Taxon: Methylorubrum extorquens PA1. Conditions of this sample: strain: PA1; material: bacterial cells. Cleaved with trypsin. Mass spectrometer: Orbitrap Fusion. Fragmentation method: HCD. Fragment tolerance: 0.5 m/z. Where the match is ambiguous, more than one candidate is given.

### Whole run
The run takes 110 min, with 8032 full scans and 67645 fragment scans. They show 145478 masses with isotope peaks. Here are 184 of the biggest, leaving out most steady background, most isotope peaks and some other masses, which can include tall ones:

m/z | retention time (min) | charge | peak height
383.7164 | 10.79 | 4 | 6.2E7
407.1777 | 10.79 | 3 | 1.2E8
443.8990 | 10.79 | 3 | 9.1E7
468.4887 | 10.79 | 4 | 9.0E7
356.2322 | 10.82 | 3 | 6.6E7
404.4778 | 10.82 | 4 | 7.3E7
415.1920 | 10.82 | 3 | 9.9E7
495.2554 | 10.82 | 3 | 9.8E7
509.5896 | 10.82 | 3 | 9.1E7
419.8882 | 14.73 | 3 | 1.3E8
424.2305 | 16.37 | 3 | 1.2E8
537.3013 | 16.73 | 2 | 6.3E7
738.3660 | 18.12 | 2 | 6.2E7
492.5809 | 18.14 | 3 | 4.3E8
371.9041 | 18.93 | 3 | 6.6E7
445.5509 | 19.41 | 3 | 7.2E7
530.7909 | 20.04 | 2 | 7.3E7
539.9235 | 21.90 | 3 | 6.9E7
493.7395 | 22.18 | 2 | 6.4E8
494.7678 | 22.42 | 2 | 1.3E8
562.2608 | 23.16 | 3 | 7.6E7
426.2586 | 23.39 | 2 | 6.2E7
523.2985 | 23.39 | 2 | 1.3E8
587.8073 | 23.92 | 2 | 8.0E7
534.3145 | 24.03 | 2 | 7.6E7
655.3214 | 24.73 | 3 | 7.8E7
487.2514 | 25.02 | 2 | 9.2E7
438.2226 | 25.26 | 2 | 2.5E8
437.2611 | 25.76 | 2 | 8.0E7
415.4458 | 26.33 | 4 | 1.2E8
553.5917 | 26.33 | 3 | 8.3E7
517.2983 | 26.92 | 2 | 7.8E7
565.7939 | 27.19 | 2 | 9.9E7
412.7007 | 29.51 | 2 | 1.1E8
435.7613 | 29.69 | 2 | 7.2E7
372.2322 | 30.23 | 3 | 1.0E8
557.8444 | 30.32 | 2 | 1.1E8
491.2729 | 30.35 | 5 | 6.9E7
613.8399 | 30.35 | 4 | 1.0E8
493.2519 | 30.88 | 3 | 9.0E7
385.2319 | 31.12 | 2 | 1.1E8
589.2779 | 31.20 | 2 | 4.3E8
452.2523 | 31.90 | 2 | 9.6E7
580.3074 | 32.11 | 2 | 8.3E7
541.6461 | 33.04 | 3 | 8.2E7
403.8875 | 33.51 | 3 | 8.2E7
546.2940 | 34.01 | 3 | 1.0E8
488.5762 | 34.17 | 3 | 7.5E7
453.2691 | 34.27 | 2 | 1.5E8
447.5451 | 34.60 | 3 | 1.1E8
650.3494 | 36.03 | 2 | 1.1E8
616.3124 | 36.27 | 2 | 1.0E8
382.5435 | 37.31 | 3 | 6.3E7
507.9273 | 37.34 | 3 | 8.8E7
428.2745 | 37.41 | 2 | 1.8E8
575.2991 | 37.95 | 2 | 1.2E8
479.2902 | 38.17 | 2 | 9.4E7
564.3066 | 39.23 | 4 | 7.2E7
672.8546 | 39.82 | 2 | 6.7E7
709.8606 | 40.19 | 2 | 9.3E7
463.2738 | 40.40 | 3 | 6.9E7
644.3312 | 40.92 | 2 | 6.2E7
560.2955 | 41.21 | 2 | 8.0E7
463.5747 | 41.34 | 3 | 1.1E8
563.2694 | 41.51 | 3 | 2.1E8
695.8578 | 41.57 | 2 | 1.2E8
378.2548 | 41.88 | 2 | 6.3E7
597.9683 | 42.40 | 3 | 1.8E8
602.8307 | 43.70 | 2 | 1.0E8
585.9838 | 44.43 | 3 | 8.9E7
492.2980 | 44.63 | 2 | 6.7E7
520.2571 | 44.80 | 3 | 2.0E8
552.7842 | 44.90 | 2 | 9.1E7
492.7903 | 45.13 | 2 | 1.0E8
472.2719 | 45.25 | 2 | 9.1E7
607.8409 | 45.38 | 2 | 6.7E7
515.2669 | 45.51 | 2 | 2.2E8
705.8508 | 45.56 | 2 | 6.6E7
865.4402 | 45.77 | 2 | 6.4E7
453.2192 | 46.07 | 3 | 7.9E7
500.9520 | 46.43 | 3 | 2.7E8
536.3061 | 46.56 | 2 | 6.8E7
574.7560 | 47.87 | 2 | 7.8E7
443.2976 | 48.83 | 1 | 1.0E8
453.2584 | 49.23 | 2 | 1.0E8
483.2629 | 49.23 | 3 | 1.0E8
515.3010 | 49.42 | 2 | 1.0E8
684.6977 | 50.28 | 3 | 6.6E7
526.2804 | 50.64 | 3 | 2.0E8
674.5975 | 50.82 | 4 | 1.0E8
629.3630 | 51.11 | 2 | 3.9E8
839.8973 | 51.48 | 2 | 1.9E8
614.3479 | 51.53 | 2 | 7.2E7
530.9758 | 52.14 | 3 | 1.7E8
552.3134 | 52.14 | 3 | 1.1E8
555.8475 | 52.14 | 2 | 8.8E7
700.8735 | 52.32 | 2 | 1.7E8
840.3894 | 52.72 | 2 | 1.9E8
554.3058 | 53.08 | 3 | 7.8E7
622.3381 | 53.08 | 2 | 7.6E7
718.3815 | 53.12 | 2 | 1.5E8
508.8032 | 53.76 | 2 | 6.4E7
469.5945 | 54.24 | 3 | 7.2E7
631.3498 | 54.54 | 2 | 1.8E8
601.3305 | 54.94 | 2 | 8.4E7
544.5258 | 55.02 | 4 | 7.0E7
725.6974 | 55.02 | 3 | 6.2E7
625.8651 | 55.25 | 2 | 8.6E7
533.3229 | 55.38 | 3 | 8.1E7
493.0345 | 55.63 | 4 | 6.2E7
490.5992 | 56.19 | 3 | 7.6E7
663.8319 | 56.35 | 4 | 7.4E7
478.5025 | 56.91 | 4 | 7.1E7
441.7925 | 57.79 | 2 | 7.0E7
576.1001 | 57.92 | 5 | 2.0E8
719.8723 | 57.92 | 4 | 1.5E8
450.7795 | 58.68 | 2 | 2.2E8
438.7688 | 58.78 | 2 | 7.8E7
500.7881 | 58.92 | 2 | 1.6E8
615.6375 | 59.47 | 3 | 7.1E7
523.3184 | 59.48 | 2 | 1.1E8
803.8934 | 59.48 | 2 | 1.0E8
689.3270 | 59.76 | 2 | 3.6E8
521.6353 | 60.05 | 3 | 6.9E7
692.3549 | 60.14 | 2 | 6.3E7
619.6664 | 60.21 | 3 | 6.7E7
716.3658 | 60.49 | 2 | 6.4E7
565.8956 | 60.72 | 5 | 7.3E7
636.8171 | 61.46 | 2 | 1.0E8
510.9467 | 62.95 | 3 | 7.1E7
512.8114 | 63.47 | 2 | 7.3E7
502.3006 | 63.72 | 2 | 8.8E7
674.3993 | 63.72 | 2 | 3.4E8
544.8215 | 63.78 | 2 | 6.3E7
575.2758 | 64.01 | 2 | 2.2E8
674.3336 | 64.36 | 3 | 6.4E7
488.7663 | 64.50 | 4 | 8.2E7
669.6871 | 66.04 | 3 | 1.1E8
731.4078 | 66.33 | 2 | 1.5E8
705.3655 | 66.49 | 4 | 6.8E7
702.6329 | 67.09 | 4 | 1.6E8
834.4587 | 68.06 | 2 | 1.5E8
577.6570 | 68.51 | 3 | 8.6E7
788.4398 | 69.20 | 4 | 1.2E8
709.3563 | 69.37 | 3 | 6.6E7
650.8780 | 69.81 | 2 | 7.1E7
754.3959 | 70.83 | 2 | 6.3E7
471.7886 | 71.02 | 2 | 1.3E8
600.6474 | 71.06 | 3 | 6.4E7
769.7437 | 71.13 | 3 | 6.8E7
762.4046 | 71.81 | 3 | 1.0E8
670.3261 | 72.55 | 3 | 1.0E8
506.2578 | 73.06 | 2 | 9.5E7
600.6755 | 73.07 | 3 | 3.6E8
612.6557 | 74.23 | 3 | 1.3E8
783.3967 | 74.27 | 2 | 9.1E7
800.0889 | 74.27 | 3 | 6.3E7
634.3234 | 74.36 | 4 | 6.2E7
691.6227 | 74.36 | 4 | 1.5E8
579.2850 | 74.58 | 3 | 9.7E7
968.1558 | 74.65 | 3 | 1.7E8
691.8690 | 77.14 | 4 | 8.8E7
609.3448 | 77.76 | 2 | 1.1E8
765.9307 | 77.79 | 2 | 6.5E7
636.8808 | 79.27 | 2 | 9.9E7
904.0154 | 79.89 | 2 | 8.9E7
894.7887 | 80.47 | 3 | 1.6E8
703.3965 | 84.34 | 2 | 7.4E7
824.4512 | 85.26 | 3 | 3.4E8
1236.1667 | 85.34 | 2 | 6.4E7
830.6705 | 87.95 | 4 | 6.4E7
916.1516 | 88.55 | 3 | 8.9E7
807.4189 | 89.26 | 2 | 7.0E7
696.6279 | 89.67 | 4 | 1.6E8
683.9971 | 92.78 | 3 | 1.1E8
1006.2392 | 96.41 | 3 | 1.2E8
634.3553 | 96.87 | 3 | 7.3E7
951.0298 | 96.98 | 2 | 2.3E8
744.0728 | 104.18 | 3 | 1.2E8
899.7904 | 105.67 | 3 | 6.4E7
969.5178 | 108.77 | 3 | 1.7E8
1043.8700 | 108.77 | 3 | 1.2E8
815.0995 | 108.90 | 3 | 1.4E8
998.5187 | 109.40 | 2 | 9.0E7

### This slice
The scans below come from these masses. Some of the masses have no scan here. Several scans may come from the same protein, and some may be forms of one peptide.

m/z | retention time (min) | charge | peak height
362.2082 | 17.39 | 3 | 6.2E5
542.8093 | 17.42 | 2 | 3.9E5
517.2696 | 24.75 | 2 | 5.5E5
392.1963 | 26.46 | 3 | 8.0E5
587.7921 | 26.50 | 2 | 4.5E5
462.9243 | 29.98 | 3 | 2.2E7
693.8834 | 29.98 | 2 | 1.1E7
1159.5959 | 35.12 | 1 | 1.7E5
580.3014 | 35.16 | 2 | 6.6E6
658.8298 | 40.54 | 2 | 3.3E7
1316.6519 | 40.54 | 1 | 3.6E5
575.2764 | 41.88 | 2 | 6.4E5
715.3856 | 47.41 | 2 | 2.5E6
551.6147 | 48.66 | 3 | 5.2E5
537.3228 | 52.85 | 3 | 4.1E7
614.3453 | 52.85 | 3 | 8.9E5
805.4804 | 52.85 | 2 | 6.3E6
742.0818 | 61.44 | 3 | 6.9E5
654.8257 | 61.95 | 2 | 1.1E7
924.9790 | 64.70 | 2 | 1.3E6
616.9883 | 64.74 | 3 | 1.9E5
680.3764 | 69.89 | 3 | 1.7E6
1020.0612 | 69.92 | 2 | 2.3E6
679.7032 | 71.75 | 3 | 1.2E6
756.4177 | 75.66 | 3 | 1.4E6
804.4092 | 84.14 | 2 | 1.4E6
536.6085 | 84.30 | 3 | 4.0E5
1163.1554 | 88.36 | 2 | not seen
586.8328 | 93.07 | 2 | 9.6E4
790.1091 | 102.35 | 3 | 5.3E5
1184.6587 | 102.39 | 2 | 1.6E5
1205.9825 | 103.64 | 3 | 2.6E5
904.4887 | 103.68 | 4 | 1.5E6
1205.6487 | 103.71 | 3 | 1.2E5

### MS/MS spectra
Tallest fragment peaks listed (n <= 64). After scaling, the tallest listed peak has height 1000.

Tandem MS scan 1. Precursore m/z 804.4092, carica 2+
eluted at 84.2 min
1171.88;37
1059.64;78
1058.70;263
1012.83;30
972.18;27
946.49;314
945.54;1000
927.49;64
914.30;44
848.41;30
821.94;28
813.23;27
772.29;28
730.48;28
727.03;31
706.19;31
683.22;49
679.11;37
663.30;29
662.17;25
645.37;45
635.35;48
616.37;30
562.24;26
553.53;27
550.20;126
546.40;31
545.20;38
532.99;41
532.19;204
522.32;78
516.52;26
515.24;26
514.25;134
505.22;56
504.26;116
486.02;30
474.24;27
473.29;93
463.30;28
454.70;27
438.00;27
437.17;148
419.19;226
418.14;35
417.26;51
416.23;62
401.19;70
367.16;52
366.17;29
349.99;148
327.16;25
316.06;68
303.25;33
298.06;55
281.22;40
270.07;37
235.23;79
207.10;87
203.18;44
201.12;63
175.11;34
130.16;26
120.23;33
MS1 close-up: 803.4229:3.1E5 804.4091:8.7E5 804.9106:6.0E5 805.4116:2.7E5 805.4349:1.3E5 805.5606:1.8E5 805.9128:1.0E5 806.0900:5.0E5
Proposed peptides:
1) SFDSIIPTMAEQIR	0.99
From: DUF2059 domain-containing protein (BK022_12715, A0A1S1P3X1, Methylorubrum extorquens)
Peak annotations: 120.23: immonium F, 175.11: y1, 207.10: a2, 235.23: b2, 349.99: b3, 416.23: y3, 419.19: b4-H2O, 437.17: b4, 438.00: b4 iso1, 473.29: y8 2+, 522.32: a5, 532.19: b5-H2O, 532.99: b5-H2O iso1, 545.20: y4, 550.20: b5, 616.37: y5, 635.35: a6, 645.37: b6-H2O, 663.30: b6, 848.41: y7, 927.49: y8-H2O, 945.54: y8, 946.49: y8 iso1, 1058.70: y9, 1059.64: y9 iso1

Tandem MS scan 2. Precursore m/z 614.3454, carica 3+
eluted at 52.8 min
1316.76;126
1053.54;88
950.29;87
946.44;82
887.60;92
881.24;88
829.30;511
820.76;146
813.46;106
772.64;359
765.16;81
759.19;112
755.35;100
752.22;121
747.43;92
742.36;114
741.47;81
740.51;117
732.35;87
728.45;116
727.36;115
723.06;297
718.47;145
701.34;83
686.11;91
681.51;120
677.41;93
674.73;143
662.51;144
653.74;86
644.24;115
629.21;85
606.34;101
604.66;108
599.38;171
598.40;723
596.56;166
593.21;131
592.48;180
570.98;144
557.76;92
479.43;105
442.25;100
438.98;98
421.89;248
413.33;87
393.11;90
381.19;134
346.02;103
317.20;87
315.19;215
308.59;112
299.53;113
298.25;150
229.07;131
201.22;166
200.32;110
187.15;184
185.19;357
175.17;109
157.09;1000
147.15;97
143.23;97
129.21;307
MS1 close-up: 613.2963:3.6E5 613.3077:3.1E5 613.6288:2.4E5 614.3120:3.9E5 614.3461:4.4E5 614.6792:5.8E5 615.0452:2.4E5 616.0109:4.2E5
Proposed peptides:
1) AILVKTDVNC(+57.02)EPLAVAK	0.99
From: Electron transfer flavoprotein subunit beta (etfB, A0A2N9AUN4, Methylorubrum extorquens)
Peak annotations: 129.21: y1-H2O, 147.15: y1, 157.09: a2, 185.19: b2, 201.22: y2-NH3, 298.25: b3, 317.20: y3, 557.76: b10 2+, 598.40: y6, 599.38: y6 iso1, 718.47: b13-H2O 2+, 723.06: y13 2+, 727.36: y7 or b13 2+, 772.64: y14 2+, 829.30: y15 2+, 887.60: y8, 1316.76: y12

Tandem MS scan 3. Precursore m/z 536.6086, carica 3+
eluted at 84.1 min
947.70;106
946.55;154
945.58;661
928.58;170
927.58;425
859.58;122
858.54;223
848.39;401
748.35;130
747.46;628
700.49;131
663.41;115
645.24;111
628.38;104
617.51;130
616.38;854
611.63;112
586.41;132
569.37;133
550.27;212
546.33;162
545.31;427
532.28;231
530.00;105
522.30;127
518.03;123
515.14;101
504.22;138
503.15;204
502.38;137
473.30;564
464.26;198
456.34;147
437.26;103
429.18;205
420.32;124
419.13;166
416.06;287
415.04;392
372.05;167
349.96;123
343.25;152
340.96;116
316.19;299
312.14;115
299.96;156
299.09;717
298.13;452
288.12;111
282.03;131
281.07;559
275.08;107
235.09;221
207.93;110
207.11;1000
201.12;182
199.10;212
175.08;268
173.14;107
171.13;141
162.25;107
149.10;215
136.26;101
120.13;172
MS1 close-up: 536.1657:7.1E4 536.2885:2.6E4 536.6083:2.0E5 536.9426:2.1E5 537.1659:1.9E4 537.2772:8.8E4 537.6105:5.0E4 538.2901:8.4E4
The same neutral mass as scan 1, at another charge and at about the same time. The peaks in common include that scan's b5, b6, y1, y4, y5, y7, y8 and y8 2+.
Proposed peptides:
1) SFDSIIPTMAEQIR	0.99
From: DUF2059 domain-containing protein (BK022_12715, A0A1S1P3X1, Methylorubrum extorquens)
Peak annotations: 120.13: immonium F, 175.08: y1, 207.11: a2, 235.09: b2, 288.12: y2, 419.13: b4-H2O, 437.26: b4, 473.30: y8 2+, 522.30: a5, 530.00: y9 2+, 532.28: b5-H2O or b10 2+, 545.31: y4, 546.33: y4 iso1, 550.27: b5, 586.41: y10 2+, 616.38: y5, 617.51: y5 iso1, 663.41: b6, 747.46: y6, 748.35: y6 iso1, 848.39: y7, 945.58: y8, 946.55: y8 iso1

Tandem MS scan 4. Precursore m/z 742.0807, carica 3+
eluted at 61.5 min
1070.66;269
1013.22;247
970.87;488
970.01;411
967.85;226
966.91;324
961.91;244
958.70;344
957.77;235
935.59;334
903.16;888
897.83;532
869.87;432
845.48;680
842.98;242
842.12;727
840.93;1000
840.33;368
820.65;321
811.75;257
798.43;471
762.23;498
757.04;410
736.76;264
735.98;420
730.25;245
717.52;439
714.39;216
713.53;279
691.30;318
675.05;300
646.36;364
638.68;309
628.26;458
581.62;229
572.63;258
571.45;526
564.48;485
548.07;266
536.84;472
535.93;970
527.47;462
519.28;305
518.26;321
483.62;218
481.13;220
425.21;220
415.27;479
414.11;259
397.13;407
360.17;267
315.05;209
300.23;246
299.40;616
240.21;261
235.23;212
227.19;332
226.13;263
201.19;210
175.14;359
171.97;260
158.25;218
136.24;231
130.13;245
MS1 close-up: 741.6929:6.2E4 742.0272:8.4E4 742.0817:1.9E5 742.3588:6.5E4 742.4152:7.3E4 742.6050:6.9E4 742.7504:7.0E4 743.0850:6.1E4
Proposed peptides:
1) GKVTEIVAVSIGPQQAQETLR	0.99
From: Electron transfer flavoprotein subunit beta (etfB, A0A2N9AUN4, Methylorubrum extorquens)
Peak annotations: 158.25: a2 or y1-NH3, 175.14: y1, 315.05: b6 2+, 518.26: y4, 535.93: y9 2+, 564.48: y10 2+, 628.26: b6, 646.36: y5, 717.52: y6, 798.43: b8, 845.48: y7, 970.87: y18 2+, 1070.66: y9

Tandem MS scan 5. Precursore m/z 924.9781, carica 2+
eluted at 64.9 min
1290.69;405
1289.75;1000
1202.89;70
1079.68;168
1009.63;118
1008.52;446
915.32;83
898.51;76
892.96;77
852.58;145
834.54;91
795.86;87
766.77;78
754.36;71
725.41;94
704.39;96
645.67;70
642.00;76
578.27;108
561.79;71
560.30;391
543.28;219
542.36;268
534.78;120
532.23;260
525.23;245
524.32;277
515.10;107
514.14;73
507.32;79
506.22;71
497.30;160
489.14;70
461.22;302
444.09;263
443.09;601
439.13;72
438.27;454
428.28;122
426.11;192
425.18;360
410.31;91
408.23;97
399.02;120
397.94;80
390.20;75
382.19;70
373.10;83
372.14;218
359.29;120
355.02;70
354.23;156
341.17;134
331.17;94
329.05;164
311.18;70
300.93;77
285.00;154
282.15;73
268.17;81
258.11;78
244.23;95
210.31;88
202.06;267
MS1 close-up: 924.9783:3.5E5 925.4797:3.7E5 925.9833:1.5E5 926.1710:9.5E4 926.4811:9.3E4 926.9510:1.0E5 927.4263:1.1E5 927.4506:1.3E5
Proposed peptides:
1) NSTSAVPLAPWGTEPPPK	0.99
From: CreA family protein (KEC54_27100, A0AAX3WH28, Methylorubrum extorquens)
Peak annotations: 202.06: b2, 244.23: y2, 341.17: y3, 372.14: b4-H2O, 390.20: b4, 438.27: y4, 439.13: y4 iso1, 443.09: b5-H2O, 461.22: b5, 532.23: a6, 542.36: b6-H2O, 560.30: b6, 725.41: y7, 1008.52: y9, 1009.63: y9 iso1, 1079.68: y10, 1289.75: y12, 1290.69: y12 iso1

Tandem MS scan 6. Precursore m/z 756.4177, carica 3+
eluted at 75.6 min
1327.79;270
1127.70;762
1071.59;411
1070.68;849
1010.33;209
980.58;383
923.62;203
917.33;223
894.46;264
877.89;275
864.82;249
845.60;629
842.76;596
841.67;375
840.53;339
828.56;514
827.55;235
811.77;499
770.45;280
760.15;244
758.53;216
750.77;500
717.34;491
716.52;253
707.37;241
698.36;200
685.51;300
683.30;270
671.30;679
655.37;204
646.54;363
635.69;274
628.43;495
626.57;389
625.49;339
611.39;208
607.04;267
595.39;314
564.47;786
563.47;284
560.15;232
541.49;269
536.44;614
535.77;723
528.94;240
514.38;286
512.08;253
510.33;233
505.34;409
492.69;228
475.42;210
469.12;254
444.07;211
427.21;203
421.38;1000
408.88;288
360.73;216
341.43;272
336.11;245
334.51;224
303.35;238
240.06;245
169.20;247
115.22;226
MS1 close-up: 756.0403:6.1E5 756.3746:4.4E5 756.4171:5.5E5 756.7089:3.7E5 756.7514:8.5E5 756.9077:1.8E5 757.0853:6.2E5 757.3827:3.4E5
Compared with scan 4, the neutral mass is about 43.01 Da heavier. Recurring here: that scan's y5, y6, y7, y9 and y10 2+. Shifted by that mass: scan 4's b6 to 671.30, b8 to 841.67.
Proposed peptides:
1) (+43.01)-GKVTEIVAVSIGPQQAQETLR	0.55
2) another sequence or form	0.45
From: Electron transfer flavoprotein subunit beta (etfB, A0A2N9AUN4, Methylorubrum extorquens), if the peptide is right
Peak annotations: 115.22: b2 2+, 421.38: b8 2+, 514.38: b10 2+, 564.47: y10 2+, 646.54: y5, 671.30: b6, 717.34: y6, 750.77: p-H2O 3+, 770.45: b7, 811.77: b16 2+, 827.55: y7-H2O, 841.67: b8, 845.60: y7, 923.62: b9-NH3, 1070.68: y9, 1071.59: y9 iso1, 1127.70: y10, 1327.79: y12

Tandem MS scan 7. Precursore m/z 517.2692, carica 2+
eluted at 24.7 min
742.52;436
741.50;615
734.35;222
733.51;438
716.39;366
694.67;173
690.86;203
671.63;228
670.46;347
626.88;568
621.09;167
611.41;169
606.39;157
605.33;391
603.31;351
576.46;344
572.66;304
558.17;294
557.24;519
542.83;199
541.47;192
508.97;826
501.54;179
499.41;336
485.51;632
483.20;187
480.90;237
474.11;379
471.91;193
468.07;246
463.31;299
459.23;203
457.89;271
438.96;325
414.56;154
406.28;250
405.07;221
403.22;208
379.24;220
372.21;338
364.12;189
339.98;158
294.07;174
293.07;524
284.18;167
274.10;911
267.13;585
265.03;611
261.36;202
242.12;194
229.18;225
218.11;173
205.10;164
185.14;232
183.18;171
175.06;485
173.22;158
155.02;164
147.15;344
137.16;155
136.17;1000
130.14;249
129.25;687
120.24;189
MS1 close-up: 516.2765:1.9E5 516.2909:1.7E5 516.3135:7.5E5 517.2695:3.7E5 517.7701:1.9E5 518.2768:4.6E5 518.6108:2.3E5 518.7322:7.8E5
Proposed peptides:
1) YEALGQPGAK	0.99
From: Cdp-glucose 4,6-dehydratase (rfbG, A0A2N9AX94, Methylorubrum extorquens)
Peak annotations: 147.15: y1, 218.11: y2, 265.03: a2, 293.07: b2, 364.12: b3, 372.21: y4, 459.23: b4-H2O, 557.24: y6, 670.46: y7, 741.50: y8

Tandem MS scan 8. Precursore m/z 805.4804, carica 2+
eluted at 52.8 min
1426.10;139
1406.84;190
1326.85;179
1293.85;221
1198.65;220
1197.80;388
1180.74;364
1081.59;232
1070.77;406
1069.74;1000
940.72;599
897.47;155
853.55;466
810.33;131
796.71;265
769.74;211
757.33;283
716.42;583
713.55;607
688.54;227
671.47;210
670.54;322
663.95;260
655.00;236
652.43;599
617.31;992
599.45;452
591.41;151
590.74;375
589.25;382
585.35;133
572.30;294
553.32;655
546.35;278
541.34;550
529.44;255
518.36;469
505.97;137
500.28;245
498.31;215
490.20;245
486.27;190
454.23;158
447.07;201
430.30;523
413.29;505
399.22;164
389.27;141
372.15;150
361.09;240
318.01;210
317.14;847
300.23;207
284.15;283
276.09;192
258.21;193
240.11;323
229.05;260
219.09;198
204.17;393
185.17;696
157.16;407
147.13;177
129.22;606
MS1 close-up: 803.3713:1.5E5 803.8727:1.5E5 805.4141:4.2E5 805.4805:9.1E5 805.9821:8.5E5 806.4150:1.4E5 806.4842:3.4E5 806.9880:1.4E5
Proposed peptides:
1) AIVEKESPNLVILGK	0.99
From: Electron transfer flavoprotein subunit beta (etfB, A0A2N9AUN4, Methylorubrum extorquens)
Peak annotations: 129.22: y1-H2O, 147.13: y1, 157.16: a2, 185.17: b2, 204.17: y2, 284.15: b3, 300.23: y3-NH3, 317.14: y3, 413.29: b4, 430.30: y4, 529.44: y5, 541.34: b5, 599.45: y11 2+, 652.43: b6-H2O, 655.00: y12-H2O 2+, 663.95: y12 2+, 670.54: b6, 713.55: y13 2+, 757.33: b7, 796.71: p-H2O 2+, 853.55: y8, 940.72: y9, 1069.74: y10, 1070.77: y10 iso1, 1081.59: b10, 1180.74: b11, 1197.80: y11, 1198.65: y11 iso1, 1293.85: b12, 1326.85: y12, 1406.84: b13

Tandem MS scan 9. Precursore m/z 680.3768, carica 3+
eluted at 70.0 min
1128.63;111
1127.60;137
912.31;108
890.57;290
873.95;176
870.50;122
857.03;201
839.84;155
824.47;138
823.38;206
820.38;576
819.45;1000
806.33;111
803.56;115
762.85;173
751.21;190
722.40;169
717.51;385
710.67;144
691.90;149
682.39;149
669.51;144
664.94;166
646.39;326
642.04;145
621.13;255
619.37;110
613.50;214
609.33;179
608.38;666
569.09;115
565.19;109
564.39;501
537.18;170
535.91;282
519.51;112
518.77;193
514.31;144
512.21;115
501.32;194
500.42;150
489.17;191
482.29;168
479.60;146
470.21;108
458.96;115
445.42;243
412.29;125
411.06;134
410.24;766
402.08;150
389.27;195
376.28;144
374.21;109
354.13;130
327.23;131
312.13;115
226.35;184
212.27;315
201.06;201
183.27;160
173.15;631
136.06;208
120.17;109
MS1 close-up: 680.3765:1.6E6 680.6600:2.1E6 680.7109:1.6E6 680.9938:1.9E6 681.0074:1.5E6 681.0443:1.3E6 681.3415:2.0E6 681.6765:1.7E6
Relative to scan 4, this peptide measures about 185.11 Da lighter. The peaks in common include scan 4's y5, y6, y9 2+ and y10 2+. Moved by the same mass: scan 4's b8 to 613.50 (b6 here).
Proposed peptides:
1) VTEIVAVSIGPQQAQETLR	0.99
From: Electron transfer flavoprotein subunit beta (etfB, A0A2N9AUN4, Methylorubrum extorquens)
Peak annotations: 173.15: a2, 183.27: b2-H2O, 201.06: b2, 312.13: b3-H2O, 389.27: y3, 500.42: y4-H2O, 501.32: y4-NH3, 535.91: y9 2+, 564.39: y10 2+, 613.50: b6, 621.13: y11 2+, 646.39: y5, 717.51: y6, 1127.60: y10, 1128.63: y10 iso1

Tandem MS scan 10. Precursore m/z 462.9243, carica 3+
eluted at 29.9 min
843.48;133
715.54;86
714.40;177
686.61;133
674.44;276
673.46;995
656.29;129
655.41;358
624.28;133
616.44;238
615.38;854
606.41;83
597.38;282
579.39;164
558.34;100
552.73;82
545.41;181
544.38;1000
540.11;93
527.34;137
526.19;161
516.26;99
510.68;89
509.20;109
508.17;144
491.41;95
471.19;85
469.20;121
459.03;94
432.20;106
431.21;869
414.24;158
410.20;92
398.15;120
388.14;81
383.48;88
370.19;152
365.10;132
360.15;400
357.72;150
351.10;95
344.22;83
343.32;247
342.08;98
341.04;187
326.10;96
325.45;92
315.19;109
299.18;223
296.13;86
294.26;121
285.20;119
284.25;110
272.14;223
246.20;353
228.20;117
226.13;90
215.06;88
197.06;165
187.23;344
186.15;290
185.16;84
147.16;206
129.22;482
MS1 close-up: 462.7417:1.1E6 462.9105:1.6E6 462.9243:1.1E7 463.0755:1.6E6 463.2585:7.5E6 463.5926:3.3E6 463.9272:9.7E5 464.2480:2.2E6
Proposed peptides:
1) VKADGSGVELANVK	0.99
From: Electron transfer flavoprotein subunit beta (etfB, A0A2N9AUN4, Methylorubrum extorquens)
Peak annotations: 129.22: y1-H2O, 147.16: y1, 228.20: b2, 246.20: y2, 299.18: b3, 357.72: b8 2+, 360.15: y3, 414.24: b4, 431.21: y4, 432.20: y4 iso1, 459.03: y9 2+, 471.19: b5, 544.38: y5, 545.41: y5 iso1, 558.34: b6, 615.38: b7, 616.44: b7 iso1, 655.41: y6-H2O, 656.29: y6-H2O iso1, 673.46: y6, 674.44: y6 iso1, 714.40: b8, 715.54: b8 iso1, 843.48: b9

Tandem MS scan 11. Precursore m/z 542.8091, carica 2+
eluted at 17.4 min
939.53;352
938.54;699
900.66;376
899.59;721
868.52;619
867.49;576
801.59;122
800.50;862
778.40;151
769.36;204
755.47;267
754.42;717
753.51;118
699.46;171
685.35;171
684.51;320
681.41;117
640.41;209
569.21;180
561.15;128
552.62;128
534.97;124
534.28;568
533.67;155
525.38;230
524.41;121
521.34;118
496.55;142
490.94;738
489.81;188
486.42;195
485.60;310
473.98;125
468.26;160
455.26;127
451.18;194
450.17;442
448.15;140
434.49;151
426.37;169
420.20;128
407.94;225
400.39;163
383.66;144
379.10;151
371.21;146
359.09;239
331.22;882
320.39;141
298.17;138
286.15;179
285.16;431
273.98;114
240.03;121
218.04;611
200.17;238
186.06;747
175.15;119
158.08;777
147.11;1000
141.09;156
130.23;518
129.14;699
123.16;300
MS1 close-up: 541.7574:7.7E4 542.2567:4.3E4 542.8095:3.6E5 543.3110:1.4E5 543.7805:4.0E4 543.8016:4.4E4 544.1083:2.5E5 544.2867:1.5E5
Proposed peptides:
1) NAVTRPDLAK	0.99
From: DUF2059 domain-containing protein (BK022_12715, A0A1S1P3X1, Methylorubrum extorquens)
Peak annotations: 129.14: y1-H2O, 147.11: y1, 158.08: a2, 186.06: b2, 200.17: y2-H2O, 218.04: y2, 285.16: b3, 320.39: b6 2+, 331.22: y3, 525.38: b5-NH3 or y5-H2O, 533.67: p-H2O 2+, 681.41: y6-H2O, 699.46: y6, 754.42: b7, 755.47: b7 iso1, 800.50: y7, 801.59: y7 iso1, 867.49: b8, 899.59: y8, 900.66: y8 iso1, 938.54: b9, 939.53: b9 iso1

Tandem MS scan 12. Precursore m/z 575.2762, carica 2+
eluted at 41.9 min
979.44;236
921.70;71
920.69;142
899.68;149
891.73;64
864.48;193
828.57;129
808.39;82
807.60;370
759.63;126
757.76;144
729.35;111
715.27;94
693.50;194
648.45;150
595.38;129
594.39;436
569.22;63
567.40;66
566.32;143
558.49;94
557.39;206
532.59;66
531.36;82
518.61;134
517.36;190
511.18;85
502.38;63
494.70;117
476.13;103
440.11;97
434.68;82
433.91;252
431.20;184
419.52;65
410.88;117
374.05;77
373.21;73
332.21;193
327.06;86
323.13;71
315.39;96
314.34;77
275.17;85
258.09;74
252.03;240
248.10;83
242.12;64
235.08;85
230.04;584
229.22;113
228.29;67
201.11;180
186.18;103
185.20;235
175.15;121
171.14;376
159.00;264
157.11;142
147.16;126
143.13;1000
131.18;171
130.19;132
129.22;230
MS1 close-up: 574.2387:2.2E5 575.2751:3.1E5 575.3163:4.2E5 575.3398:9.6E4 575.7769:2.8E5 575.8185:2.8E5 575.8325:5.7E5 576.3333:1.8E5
Proposed peptides:
1) GLDSEMELQK	0.99
From: DUF2059 domain-containing protein (BK022_12715, A0A1S1P3X1, Methylorubrum extorquens)
Peak annotations: 143.13: a2, 147.16: y1, 171.14: b2, 275.17: y2, 373.21: b4, 502.38: b5, 517.36: y4, 566.32: p-H2O 2+, 648.45: y5, 864.48: y7, 979.44: y8

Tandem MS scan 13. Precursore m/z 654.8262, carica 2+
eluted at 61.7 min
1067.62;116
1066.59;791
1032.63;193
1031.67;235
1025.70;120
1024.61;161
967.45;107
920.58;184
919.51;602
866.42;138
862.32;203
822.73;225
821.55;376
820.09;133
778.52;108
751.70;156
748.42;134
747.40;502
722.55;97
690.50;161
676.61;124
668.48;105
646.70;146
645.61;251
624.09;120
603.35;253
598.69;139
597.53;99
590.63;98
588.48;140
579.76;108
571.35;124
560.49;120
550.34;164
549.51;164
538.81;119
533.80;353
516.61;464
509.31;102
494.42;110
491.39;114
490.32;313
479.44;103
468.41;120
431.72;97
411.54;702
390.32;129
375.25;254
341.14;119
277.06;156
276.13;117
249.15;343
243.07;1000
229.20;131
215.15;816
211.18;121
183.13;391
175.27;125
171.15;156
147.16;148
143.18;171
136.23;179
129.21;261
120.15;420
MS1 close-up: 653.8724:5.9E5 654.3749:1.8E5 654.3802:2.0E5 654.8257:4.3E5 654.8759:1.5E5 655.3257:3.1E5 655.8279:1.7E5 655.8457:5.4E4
Proposed peptides:
1) LEFGDGSIDVTR	0.99
From: Electron transfer flavoprotein subunit beta (etfB, A0A2N9AUN4, Methylorubrum extorquens)
Peak annotations: 120.15: immonium F, 175.27: y1, 215.15: a2, 243.07: b2, 276.13: y2, 375.25: y3, 390.32: b3, 431.72: y8 2+, 490.32: y4, 491.39: y4 iso1, 533.80: y10 2+, 603.35: y5, 690.50: y6, 747.40: y7, 748.42: y7 iso1, 862.32: y8, 919.51: y9, 920.58: y9 iso1, 1066.59: y10, 1067.62: y10 iso1

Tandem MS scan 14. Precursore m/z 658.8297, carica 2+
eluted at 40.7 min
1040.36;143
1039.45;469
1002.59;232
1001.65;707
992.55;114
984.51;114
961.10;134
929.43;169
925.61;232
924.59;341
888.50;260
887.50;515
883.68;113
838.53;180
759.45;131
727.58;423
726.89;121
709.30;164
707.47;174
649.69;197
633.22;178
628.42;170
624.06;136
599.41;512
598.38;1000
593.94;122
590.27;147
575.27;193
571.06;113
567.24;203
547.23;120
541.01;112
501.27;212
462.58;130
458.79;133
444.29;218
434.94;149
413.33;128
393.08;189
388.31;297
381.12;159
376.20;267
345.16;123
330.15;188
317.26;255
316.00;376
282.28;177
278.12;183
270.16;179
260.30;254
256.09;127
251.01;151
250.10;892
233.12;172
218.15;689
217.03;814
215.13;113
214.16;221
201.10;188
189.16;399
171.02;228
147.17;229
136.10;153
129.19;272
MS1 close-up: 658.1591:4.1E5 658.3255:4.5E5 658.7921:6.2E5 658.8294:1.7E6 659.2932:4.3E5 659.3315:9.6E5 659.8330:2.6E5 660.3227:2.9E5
Against scan 2, the neutral mass is about 524.37 Da lighter. The peaks in common include scan 2's y1, y3, y6 and y8.
Proposed peptides:
1) TDVNC(+57.02)EPLAVAK	0.99
From: Electron transfer flavoprotein subunit beta (etfB, A0A2N9AUN4, Methylorubrum extorquens)
Peak annotations: 129.19: y1-H2O, 147.17: y1, 189.16: a2, 217.03: b2, 316.00: b3, 317.26: y3, 388.31: y4, 444.29: y8 2+, 501.27: y5 or y9 2+, 590.27: b5, 598.38: y6, 599.41: y6 iso1, 727.58: y7, 887.50: y8, 888.50: y8 iso1, 929.43: b8, 984.51: y9-NH3, 1001.65: y9, 1002.59: y9 iso1

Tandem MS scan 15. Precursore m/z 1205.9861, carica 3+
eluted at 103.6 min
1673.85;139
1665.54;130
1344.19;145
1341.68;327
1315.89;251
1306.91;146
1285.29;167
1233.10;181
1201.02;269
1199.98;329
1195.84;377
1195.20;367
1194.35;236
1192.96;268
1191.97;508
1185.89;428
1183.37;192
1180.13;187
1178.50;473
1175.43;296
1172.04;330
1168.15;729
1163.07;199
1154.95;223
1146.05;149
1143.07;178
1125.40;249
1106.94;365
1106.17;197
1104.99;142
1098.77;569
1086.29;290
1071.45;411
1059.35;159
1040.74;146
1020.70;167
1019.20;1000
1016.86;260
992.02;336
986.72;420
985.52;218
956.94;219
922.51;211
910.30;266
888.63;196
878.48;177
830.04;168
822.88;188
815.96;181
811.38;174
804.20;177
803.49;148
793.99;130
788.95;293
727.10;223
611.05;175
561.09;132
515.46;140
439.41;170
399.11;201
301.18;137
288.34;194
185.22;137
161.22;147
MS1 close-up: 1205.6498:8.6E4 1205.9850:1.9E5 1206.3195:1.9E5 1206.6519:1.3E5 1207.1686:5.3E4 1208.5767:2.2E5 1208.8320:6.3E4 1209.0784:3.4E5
Proposed peptides:
1) LEFGDGSIDVTREVDGGLQTVSLKLPAIVTTDLR selected as M+1	0.40
2) another sequence or form	0.60
From: Electron transfer flavoprotein subunit beta (etfB, A0A2N9AUN4, Methylorubrum extorquens), if the peptide is right
Peak annotations: 288.34: y2, 888.63: y8, 985.52: y9, 992.02: y19 2+, 1086.29: b21-H2O 2+, 1098.77: y10 or y21 2+, 1163.07: y22 2+, 1168.15: y33 3+, 1195.20: b23 2+, 1199.98: p-H2O 3+, 1306.91: b25-H2O 2+, 1315.89: b25 2+, 1341.68: y25 2+, 1673.85: b16-NH3

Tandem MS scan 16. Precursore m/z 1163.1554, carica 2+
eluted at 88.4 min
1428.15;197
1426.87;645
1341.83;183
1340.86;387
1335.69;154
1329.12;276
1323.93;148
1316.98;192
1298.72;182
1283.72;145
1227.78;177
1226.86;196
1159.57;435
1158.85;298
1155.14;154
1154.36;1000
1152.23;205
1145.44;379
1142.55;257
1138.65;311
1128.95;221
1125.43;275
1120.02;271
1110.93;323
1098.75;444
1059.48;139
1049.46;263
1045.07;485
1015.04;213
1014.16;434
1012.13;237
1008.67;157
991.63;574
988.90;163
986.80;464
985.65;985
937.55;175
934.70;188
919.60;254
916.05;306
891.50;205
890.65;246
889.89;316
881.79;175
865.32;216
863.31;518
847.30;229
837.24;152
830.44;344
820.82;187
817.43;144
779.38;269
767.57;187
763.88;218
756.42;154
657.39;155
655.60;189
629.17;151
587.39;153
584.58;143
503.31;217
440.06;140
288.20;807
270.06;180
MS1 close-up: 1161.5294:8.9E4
Proposed peptides:
1) EVDGGLQTVSLKLPAIVTTDLR	0.99
From: Electron transfer flavoprotein subunit beta (etfB, A0A2N9AUN4, Methylorubrum extorquens)
Peak annotations: 288.20: y2, 440.06: b5-H2O, 587.39: y5-H2O, 763.88: y14 2+, 817.43: y7, 934.70: y17 2+, 985.65: y9, 986.80: y9 iso1, 991.63: y19 2+, 1049.46: y20 2+, 1098.75: y10, 1154.36: p-H2O 2+, 1226.86: y11, 1323.93: b13-NH3, 1340.86: b13, 1341.83: b13 iso1, 1426.87: y13

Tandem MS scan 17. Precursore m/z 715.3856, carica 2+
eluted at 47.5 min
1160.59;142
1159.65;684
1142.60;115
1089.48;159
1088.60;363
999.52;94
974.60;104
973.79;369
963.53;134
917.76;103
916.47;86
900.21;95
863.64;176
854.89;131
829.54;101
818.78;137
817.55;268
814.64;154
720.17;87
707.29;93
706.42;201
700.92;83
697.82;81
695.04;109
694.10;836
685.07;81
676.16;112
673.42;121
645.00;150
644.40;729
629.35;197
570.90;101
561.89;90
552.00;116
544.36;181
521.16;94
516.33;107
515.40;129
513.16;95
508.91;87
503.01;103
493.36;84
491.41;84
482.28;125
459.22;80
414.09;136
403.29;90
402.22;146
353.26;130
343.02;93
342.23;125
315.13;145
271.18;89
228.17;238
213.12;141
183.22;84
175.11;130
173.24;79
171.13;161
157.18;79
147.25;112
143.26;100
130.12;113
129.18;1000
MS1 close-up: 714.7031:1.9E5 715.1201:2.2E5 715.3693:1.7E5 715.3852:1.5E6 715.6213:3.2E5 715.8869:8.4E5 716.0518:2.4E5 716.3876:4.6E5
Against scan 10, the neutral mass is about 43.01 Da heavier. The peaks in common include that scan's y1, y5, y6 and y9 2+. Moved by the same mass: scan 10's b2 to 271.18, b3 to 342.23.
Proposed peptides:
1) (+43.01)-VKADGSGVELANVK	0.85
2) another sequence or form	0.15
From: Electron transfer flavoprotein subunit beta (etfB, A0A2N9AUN4, Methylorubrum extorquens)
Peak annotations: 129.18: y1-H2O, 143.26: b1, 147.25: y1, 228.17: y2-H2O, 271.18: b2, 342.23: b3, 459.22: y9 2+, 544.36: y5, 644.40: y13 2+, 673.42: y6, 706.42: p-H2O 2+, 829.54: y8, 916.47: y9, 973.79: y10, 974.60: y10 iso1, 999.52: b10, 1088.60: y11, 1089.48: y11 iso1, 1142.60: y12-NH3, 1159.65: y12, 1160.59: y12 iso1

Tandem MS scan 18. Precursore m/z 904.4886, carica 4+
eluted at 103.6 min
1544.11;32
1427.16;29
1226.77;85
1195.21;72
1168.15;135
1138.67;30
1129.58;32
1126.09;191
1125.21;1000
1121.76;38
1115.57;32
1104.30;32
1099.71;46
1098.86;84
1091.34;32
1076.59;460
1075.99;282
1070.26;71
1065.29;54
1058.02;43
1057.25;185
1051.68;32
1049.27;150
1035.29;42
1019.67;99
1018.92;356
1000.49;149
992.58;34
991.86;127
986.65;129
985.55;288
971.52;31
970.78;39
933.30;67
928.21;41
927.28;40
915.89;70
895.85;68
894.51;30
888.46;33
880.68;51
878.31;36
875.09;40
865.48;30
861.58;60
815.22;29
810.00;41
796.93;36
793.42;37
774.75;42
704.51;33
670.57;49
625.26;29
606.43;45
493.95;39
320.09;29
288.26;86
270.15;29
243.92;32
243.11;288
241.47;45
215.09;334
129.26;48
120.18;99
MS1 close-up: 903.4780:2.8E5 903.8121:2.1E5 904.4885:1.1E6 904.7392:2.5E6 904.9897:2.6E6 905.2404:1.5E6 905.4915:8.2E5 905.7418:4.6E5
Compared with scan 16, the neutral mass is about 1289.63 Da heavier. The peaks in common include scan 16's y2, y9, y11, y19 2+ and y20 2+.
Proposed peptides:
1) LEFGDGSIDVTREVDGGLQTVSLKLPAIVTTDLR	0.99
From: Electron transfer flavoprotein subunit beta (etfB, A0A2N9AUN4, Methylorubrum extorquens)
Peak annotations: 120.18: immonium F, 215.09: a2, 243.11: b2, 270.15: y2-H2O, 288.26: y2, 670.57: y12 2+, 704.51: y6, 865.48: b17-H2O 2+, 888.46: y8, 985.55: y9, 986.65: y9 iso1, 991.86: y19 2+, 1018.92: y29 3+, 1049.27: y20 2+, 1057.25: y30 3+, 1075.99: y31 3+, 1098.86: y21 2+, 1125.21: y32 3+, 1129.58: b22-H2O 2+, 1138.67: b22 2+, 1168.15: y33 3+, 1195.21: b23 2+, 1226.77: y11

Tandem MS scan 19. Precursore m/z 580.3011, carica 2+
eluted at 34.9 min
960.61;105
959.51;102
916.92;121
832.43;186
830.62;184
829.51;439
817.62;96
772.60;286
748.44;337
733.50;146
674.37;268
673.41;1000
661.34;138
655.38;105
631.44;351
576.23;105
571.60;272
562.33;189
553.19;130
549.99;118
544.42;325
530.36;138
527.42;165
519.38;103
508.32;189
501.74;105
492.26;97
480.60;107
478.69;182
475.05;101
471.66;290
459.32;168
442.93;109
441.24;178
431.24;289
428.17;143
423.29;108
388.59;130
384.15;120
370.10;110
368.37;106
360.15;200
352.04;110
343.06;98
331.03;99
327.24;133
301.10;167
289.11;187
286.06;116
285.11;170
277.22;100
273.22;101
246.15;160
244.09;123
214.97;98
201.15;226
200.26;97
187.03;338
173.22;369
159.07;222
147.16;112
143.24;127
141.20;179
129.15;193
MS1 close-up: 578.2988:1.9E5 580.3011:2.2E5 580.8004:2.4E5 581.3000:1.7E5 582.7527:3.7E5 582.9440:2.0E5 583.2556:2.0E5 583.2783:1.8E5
Against scan 10, this peptide measures about 227.16 Da lighter. The peaks in common include that scan's y1, y2, y4, y5 and y6. Shifted by that mass: that scan's b4 to 187.03 (b2 here), b5 to 244.09 (b3 here), b6 to 331.03 (b4 here).
Proposed peptides:
1) ADGSGVELANVK	0.99
From: Electron transfer flavoprotein subunit beta (etfB, A0A2N9AUN4, Methylorubrum extorquens)
Peak annotations: 129.15: y1-H2O, 147.16: y1, 159.07: a2, 187.03: b2, 244.09: b3, 246.15: y2, 331.03: b4, 360.15: y3 or a5, 370.10: b5-H2O, 431.24: y4, 544.42: y5, 571.60: p-H2O 2+, 655.38: y6-H2O, 673.41: y6, 674.37: y6 iso1, 772.60: y7, 829.51: y8, 830.62: y8 iso1

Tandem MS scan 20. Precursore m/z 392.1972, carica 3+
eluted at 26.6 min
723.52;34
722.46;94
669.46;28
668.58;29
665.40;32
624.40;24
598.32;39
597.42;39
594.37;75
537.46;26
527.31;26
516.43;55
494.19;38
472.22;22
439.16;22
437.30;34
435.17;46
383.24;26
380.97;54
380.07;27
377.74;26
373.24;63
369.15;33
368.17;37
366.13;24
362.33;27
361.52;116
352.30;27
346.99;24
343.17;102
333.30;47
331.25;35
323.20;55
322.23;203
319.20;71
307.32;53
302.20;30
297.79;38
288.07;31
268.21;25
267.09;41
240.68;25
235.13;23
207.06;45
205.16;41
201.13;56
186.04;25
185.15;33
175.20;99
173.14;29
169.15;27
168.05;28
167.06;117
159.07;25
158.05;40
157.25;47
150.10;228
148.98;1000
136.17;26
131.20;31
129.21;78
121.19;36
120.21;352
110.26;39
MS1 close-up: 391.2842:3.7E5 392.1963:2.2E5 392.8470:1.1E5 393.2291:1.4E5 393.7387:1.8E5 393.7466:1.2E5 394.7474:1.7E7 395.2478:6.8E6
Proposed peptides:
1) ASFFGAGGHPAR	0.99
From: Cdp-glucose 4,6-dehydratase (rfbG, A0A2N9AX94, Methylorubrum extorquens)
Peak annotations: 110.26: immonium H, 120.21: immonium F, 175.20: y1, 343.17: y3, 361.52: y8 2+, 537.46: y5, 594.37: y6, 665.40: y7, 722.46: y8, 723.52: y8 iso1

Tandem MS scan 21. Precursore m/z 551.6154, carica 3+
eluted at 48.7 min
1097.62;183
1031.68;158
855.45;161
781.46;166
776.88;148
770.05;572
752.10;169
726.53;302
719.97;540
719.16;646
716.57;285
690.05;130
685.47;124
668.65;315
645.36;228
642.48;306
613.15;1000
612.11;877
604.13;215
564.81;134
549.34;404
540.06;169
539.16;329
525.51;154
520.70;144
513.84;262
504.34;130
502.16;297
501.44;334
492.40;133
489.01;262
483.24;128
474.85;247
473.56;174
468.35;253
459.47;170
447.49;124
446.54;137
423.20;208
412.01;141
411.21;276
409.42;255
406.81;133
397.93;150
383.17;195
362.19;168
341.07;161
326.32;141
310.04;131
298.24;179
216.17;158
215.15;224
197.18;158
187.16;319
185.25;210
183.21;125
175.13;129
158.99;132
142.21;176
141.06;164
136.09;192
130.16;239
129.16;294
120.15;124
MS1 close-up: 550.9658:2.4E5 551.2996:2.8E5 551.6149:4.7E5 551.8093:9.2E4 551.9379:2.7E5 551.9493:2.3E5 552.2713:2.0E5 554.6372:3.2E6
Proposed peptides:
1) LAQGWGGGAGWHLSQK	0.99
From: Cdp-glucose 4,6-dehydratase (rfbG, A0A2N9AX94, Methylorubrum extorquens)
Peak annotations: 158.99: immonium W, 362.19: y3, 492.40: y9 2+, 520.70: y10 2+, 539.16: b5-NH3, 549.34: y11 2+, 612.11: y5, 613.15: b6, 642.48: y12 2+, 690.05: b14 2+, 770.05: y15 2+, 855.45: y7 or b10

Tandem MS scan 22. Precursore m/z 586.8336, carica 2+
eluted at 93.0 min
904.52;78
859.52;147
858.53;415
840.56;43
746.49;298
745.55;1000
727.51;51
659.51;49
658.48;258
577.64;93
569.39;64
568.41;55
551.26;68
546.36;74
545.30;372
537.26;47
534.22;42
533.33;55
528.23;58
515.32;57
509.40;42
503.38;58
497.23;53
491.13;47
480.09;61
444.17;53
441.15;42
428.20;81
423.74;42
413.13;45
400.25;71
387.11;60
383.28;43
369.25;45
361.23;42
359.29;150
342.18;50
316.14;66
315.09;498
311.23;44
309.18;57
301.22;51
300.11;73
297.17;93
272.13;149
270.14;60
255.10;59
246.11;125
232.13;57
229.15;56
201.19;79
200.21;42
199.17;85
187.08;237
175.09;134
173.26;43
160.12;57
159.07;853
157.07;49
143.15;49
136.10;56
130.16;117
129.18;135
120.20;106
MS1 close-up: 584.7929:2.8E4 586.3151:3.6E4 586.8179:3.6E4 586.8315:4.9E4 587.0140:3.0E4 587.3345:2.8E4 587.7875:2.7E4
Proposed peptides:
1) GAWLSLWLAR	0.99
From: Cdp-glucose 4,6-dehydratase (rfbG, A0A2N9AX94, Methylorubrum extorquens)
Peak annotations: 129.18: b2, 157.07: y1-H2O, 159.07: immonium W, 175.09: y1, 229.15: y2-NH3, 246.11: y2, 297.17: b3-H2O, 315.09: b3, 342.18: y3-NH3, 359.29: y3, 400.25: a4, 428.20: b4, 497.23: b5-H2O, 515.32: b5, 545.30: y4, 546.36: y4 iso1, 577.64: p-H2O 2+, 658.48: y5, 659.51: y5 iso1, 727.51: y6-H2O, 745.55: y6, 746.49: y6 iso1, 840.56: y7-H2O, 858.53: y7, 859.52: y7 iso1

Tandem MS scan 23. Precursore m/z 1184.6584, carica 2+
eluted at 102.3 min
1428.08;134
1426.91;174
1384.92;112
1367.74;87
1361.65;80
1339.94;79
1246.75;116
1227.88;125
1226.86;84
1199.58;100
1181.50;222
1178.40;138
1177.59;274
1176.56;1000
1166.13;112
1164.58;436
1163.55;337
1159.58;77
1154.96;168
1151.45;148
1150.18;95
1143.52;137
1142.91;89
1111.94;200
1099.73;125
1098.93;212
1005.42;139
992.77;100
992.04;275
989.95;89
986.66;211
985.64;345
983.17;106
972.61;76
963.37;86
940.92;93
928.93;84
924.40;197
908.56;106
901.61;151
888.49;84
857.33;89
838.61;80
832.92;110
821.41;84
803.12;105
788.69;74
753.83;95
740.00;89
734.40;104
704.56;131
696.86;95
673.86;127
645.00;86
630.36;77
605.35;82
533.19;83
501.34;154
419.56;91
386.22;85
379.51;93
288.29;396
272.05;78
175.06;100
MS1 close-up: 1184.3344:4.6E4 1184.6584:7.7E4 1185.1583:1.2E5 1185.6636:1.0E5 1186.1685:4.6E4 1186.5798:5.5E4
Compared with scan 16, this peptide measures about 43.01 Da heavier. Shared peaks include scan 16's y2, y9, y11 and y13.
Proposed peptides:
1) (+43.01)-EVDGGLQTVSLKLPAIVTTDLR	0.85
2) another sequence or form	0.15
From: Electron transfer flavoprotein subunit beta (etfB, A0A2N9AUN4, Methylorubrum extorquens)
Peak annotations: 175.06: y1, 272.05: b2, 288.29: y2, 386.22: y3-NH3, 501.34: b5, 605.35: y5, 704.56: y6, 888.49: y8, 963.37: y18 2+, 985.64: y9, 986.66: y9 iso1, 1098.93: y10 or y21 2+, 1176.56: p-NH3 2+, 1226.86: y11, 1339.94: y12, 1426.91: y13, 1428.08: y13 iso1

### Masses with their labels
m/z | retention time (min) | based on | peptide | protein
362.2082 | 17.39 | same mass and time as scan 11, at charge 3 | NAVTRPDLAK | DUF2059 domain-containing protein (A0A1S1P3X1)
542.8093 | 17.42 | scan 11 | NAVTRPDLAK | DUF2059 domain-containing protein (A0A1S1P3X1)
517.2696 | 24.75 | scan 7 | YEALGQPGAK | rfbG
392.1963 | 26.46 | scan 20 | ASFFGAGGHPAR | rfbG
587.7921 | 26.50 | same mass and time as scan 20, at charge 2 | ASFFGAGGHPAR | rfbG
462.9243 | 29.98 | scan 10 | VKADGSGVELANVK | etfB
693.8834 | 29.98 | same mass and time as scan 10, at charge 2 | VKADGSGVELANVK | etfB
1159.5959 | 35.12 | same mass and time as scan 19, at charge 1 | ADGSGVELANVK | etfB
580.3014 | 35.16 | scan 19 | ADGSGVELANVK | etfB
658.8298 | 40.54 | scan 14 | TDVNC(+57.02)EPLAVAK | etfB
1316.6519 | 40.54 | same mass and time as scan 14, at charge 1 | TDVNC(+57.02)EPLAVAK | etfB
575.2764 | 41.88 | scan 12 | GLDSEMELQK | DUF2059 domain-containing protein (A0A1S1P3X1)
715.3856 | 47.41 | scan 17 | (+43.01)-VKADGSGVELANVK | etfB
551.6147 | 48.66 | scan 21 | LAQGWGGGAGWHLSQK | rfbG
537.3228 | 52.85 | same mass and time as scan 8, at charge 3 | AIVEKESPNLVILGK | etfB
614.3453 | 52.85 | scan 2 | AILVKTDVNC(+57.02)EPLAVAK | etfB
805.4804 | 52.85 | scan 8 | AIVEKESPNLVILGK | etfB
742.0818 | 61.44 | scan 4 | GKVTEIVAVSIGPQQAQETLR | etfB
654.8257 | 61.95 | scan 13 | LEFGDGSIDVTR | etfB
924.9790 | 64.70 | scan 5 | NSTSAVPLAPWGTEPPPK | CreA family protein (A0AAX3WH28)
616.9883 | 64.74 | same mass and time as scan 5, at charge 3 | NSTSAVPLAPWGTEPPPK | CreA family protein (A0AAX3WH28)
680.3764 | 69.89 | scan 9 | VTEIVAVSIGPQQAQETLR | etfB
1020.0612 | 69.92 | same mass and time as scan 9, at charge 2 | VTEIVAVSIGPQQAQETLR | etfB
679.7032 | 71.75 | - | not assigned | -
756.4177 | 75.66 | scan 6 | (+43.01)-GKVTEIVAVSIGPQQAQETLR (uncertain) | etfB, if the peptide is right
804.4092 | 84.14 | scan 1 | SFDSIIPTMAEQIR | DUF2059 domain-containing protein (A0A1S1P3X1)
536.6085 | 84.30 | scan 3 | SFDSIIPTMAEQIR | DUF2059 domain-containing protein (A0A1S1P3X1)
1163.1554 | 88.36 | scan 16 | EVDGGLQTVSLKLPAIVTTDLR | etfB
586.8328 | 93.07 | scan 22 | GAWLSLWLAR | rfbG
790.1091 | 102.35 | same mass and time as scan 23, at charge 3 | (+43.01)-EVDGGLQTVSLKLPAIVTTDLR | etfB
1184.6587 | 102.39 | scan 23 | (+43.01)-EVDGGLQTVSLKLPAIVTTDLR | etfB
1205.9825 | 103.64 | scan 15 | LEFGDGSIDVTREVDGGLQTVSLKLPAIVTTDLR selected as M+1 (only a guess) | etfB, if the peptide is right
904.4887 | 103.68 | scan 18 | LEFGDGSIDVTREVDGGLQTVSLKLPAIVTTDLR | etfB
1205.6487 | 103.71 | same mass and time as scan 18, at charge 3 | LEFGDGSIDVTREVDGGLQTVSLKLPAIVTTDLR | etfB

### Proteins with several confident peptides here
- Scans 1, 3, 11 and 12: 3 peptides of DUF2059 domain-containing protein (BK022_12715, A0A1S1P3X1, Methylorubrum extorquens). These scans cover residues 80-93, 95-104 and 112-121 of its 198 residues.
- Scans 2, 4, 8, 9, 10, 13, 14, 16, 17, 18, 19 and 23: 10 peptides of Electron transfer flavoprotein subunit beta (etfB, A0A2N9AUN4, Methylorubrum extorquens). These scans cover residues 19-32, 53-73, 83-99, 103-117 and 146-179 of its 249 residues. Scans 6 and 15 may belong here too.
- Scans 7, 20, 21 and 22: 4 peptides of Cdp-glucose 4,6-dehydratase (rfbG, A0A2N9AX94, Methylorubrum extorquens). These scans cover residues 26-35, 176-187, 280-295 and 354-363 of its 368 residues.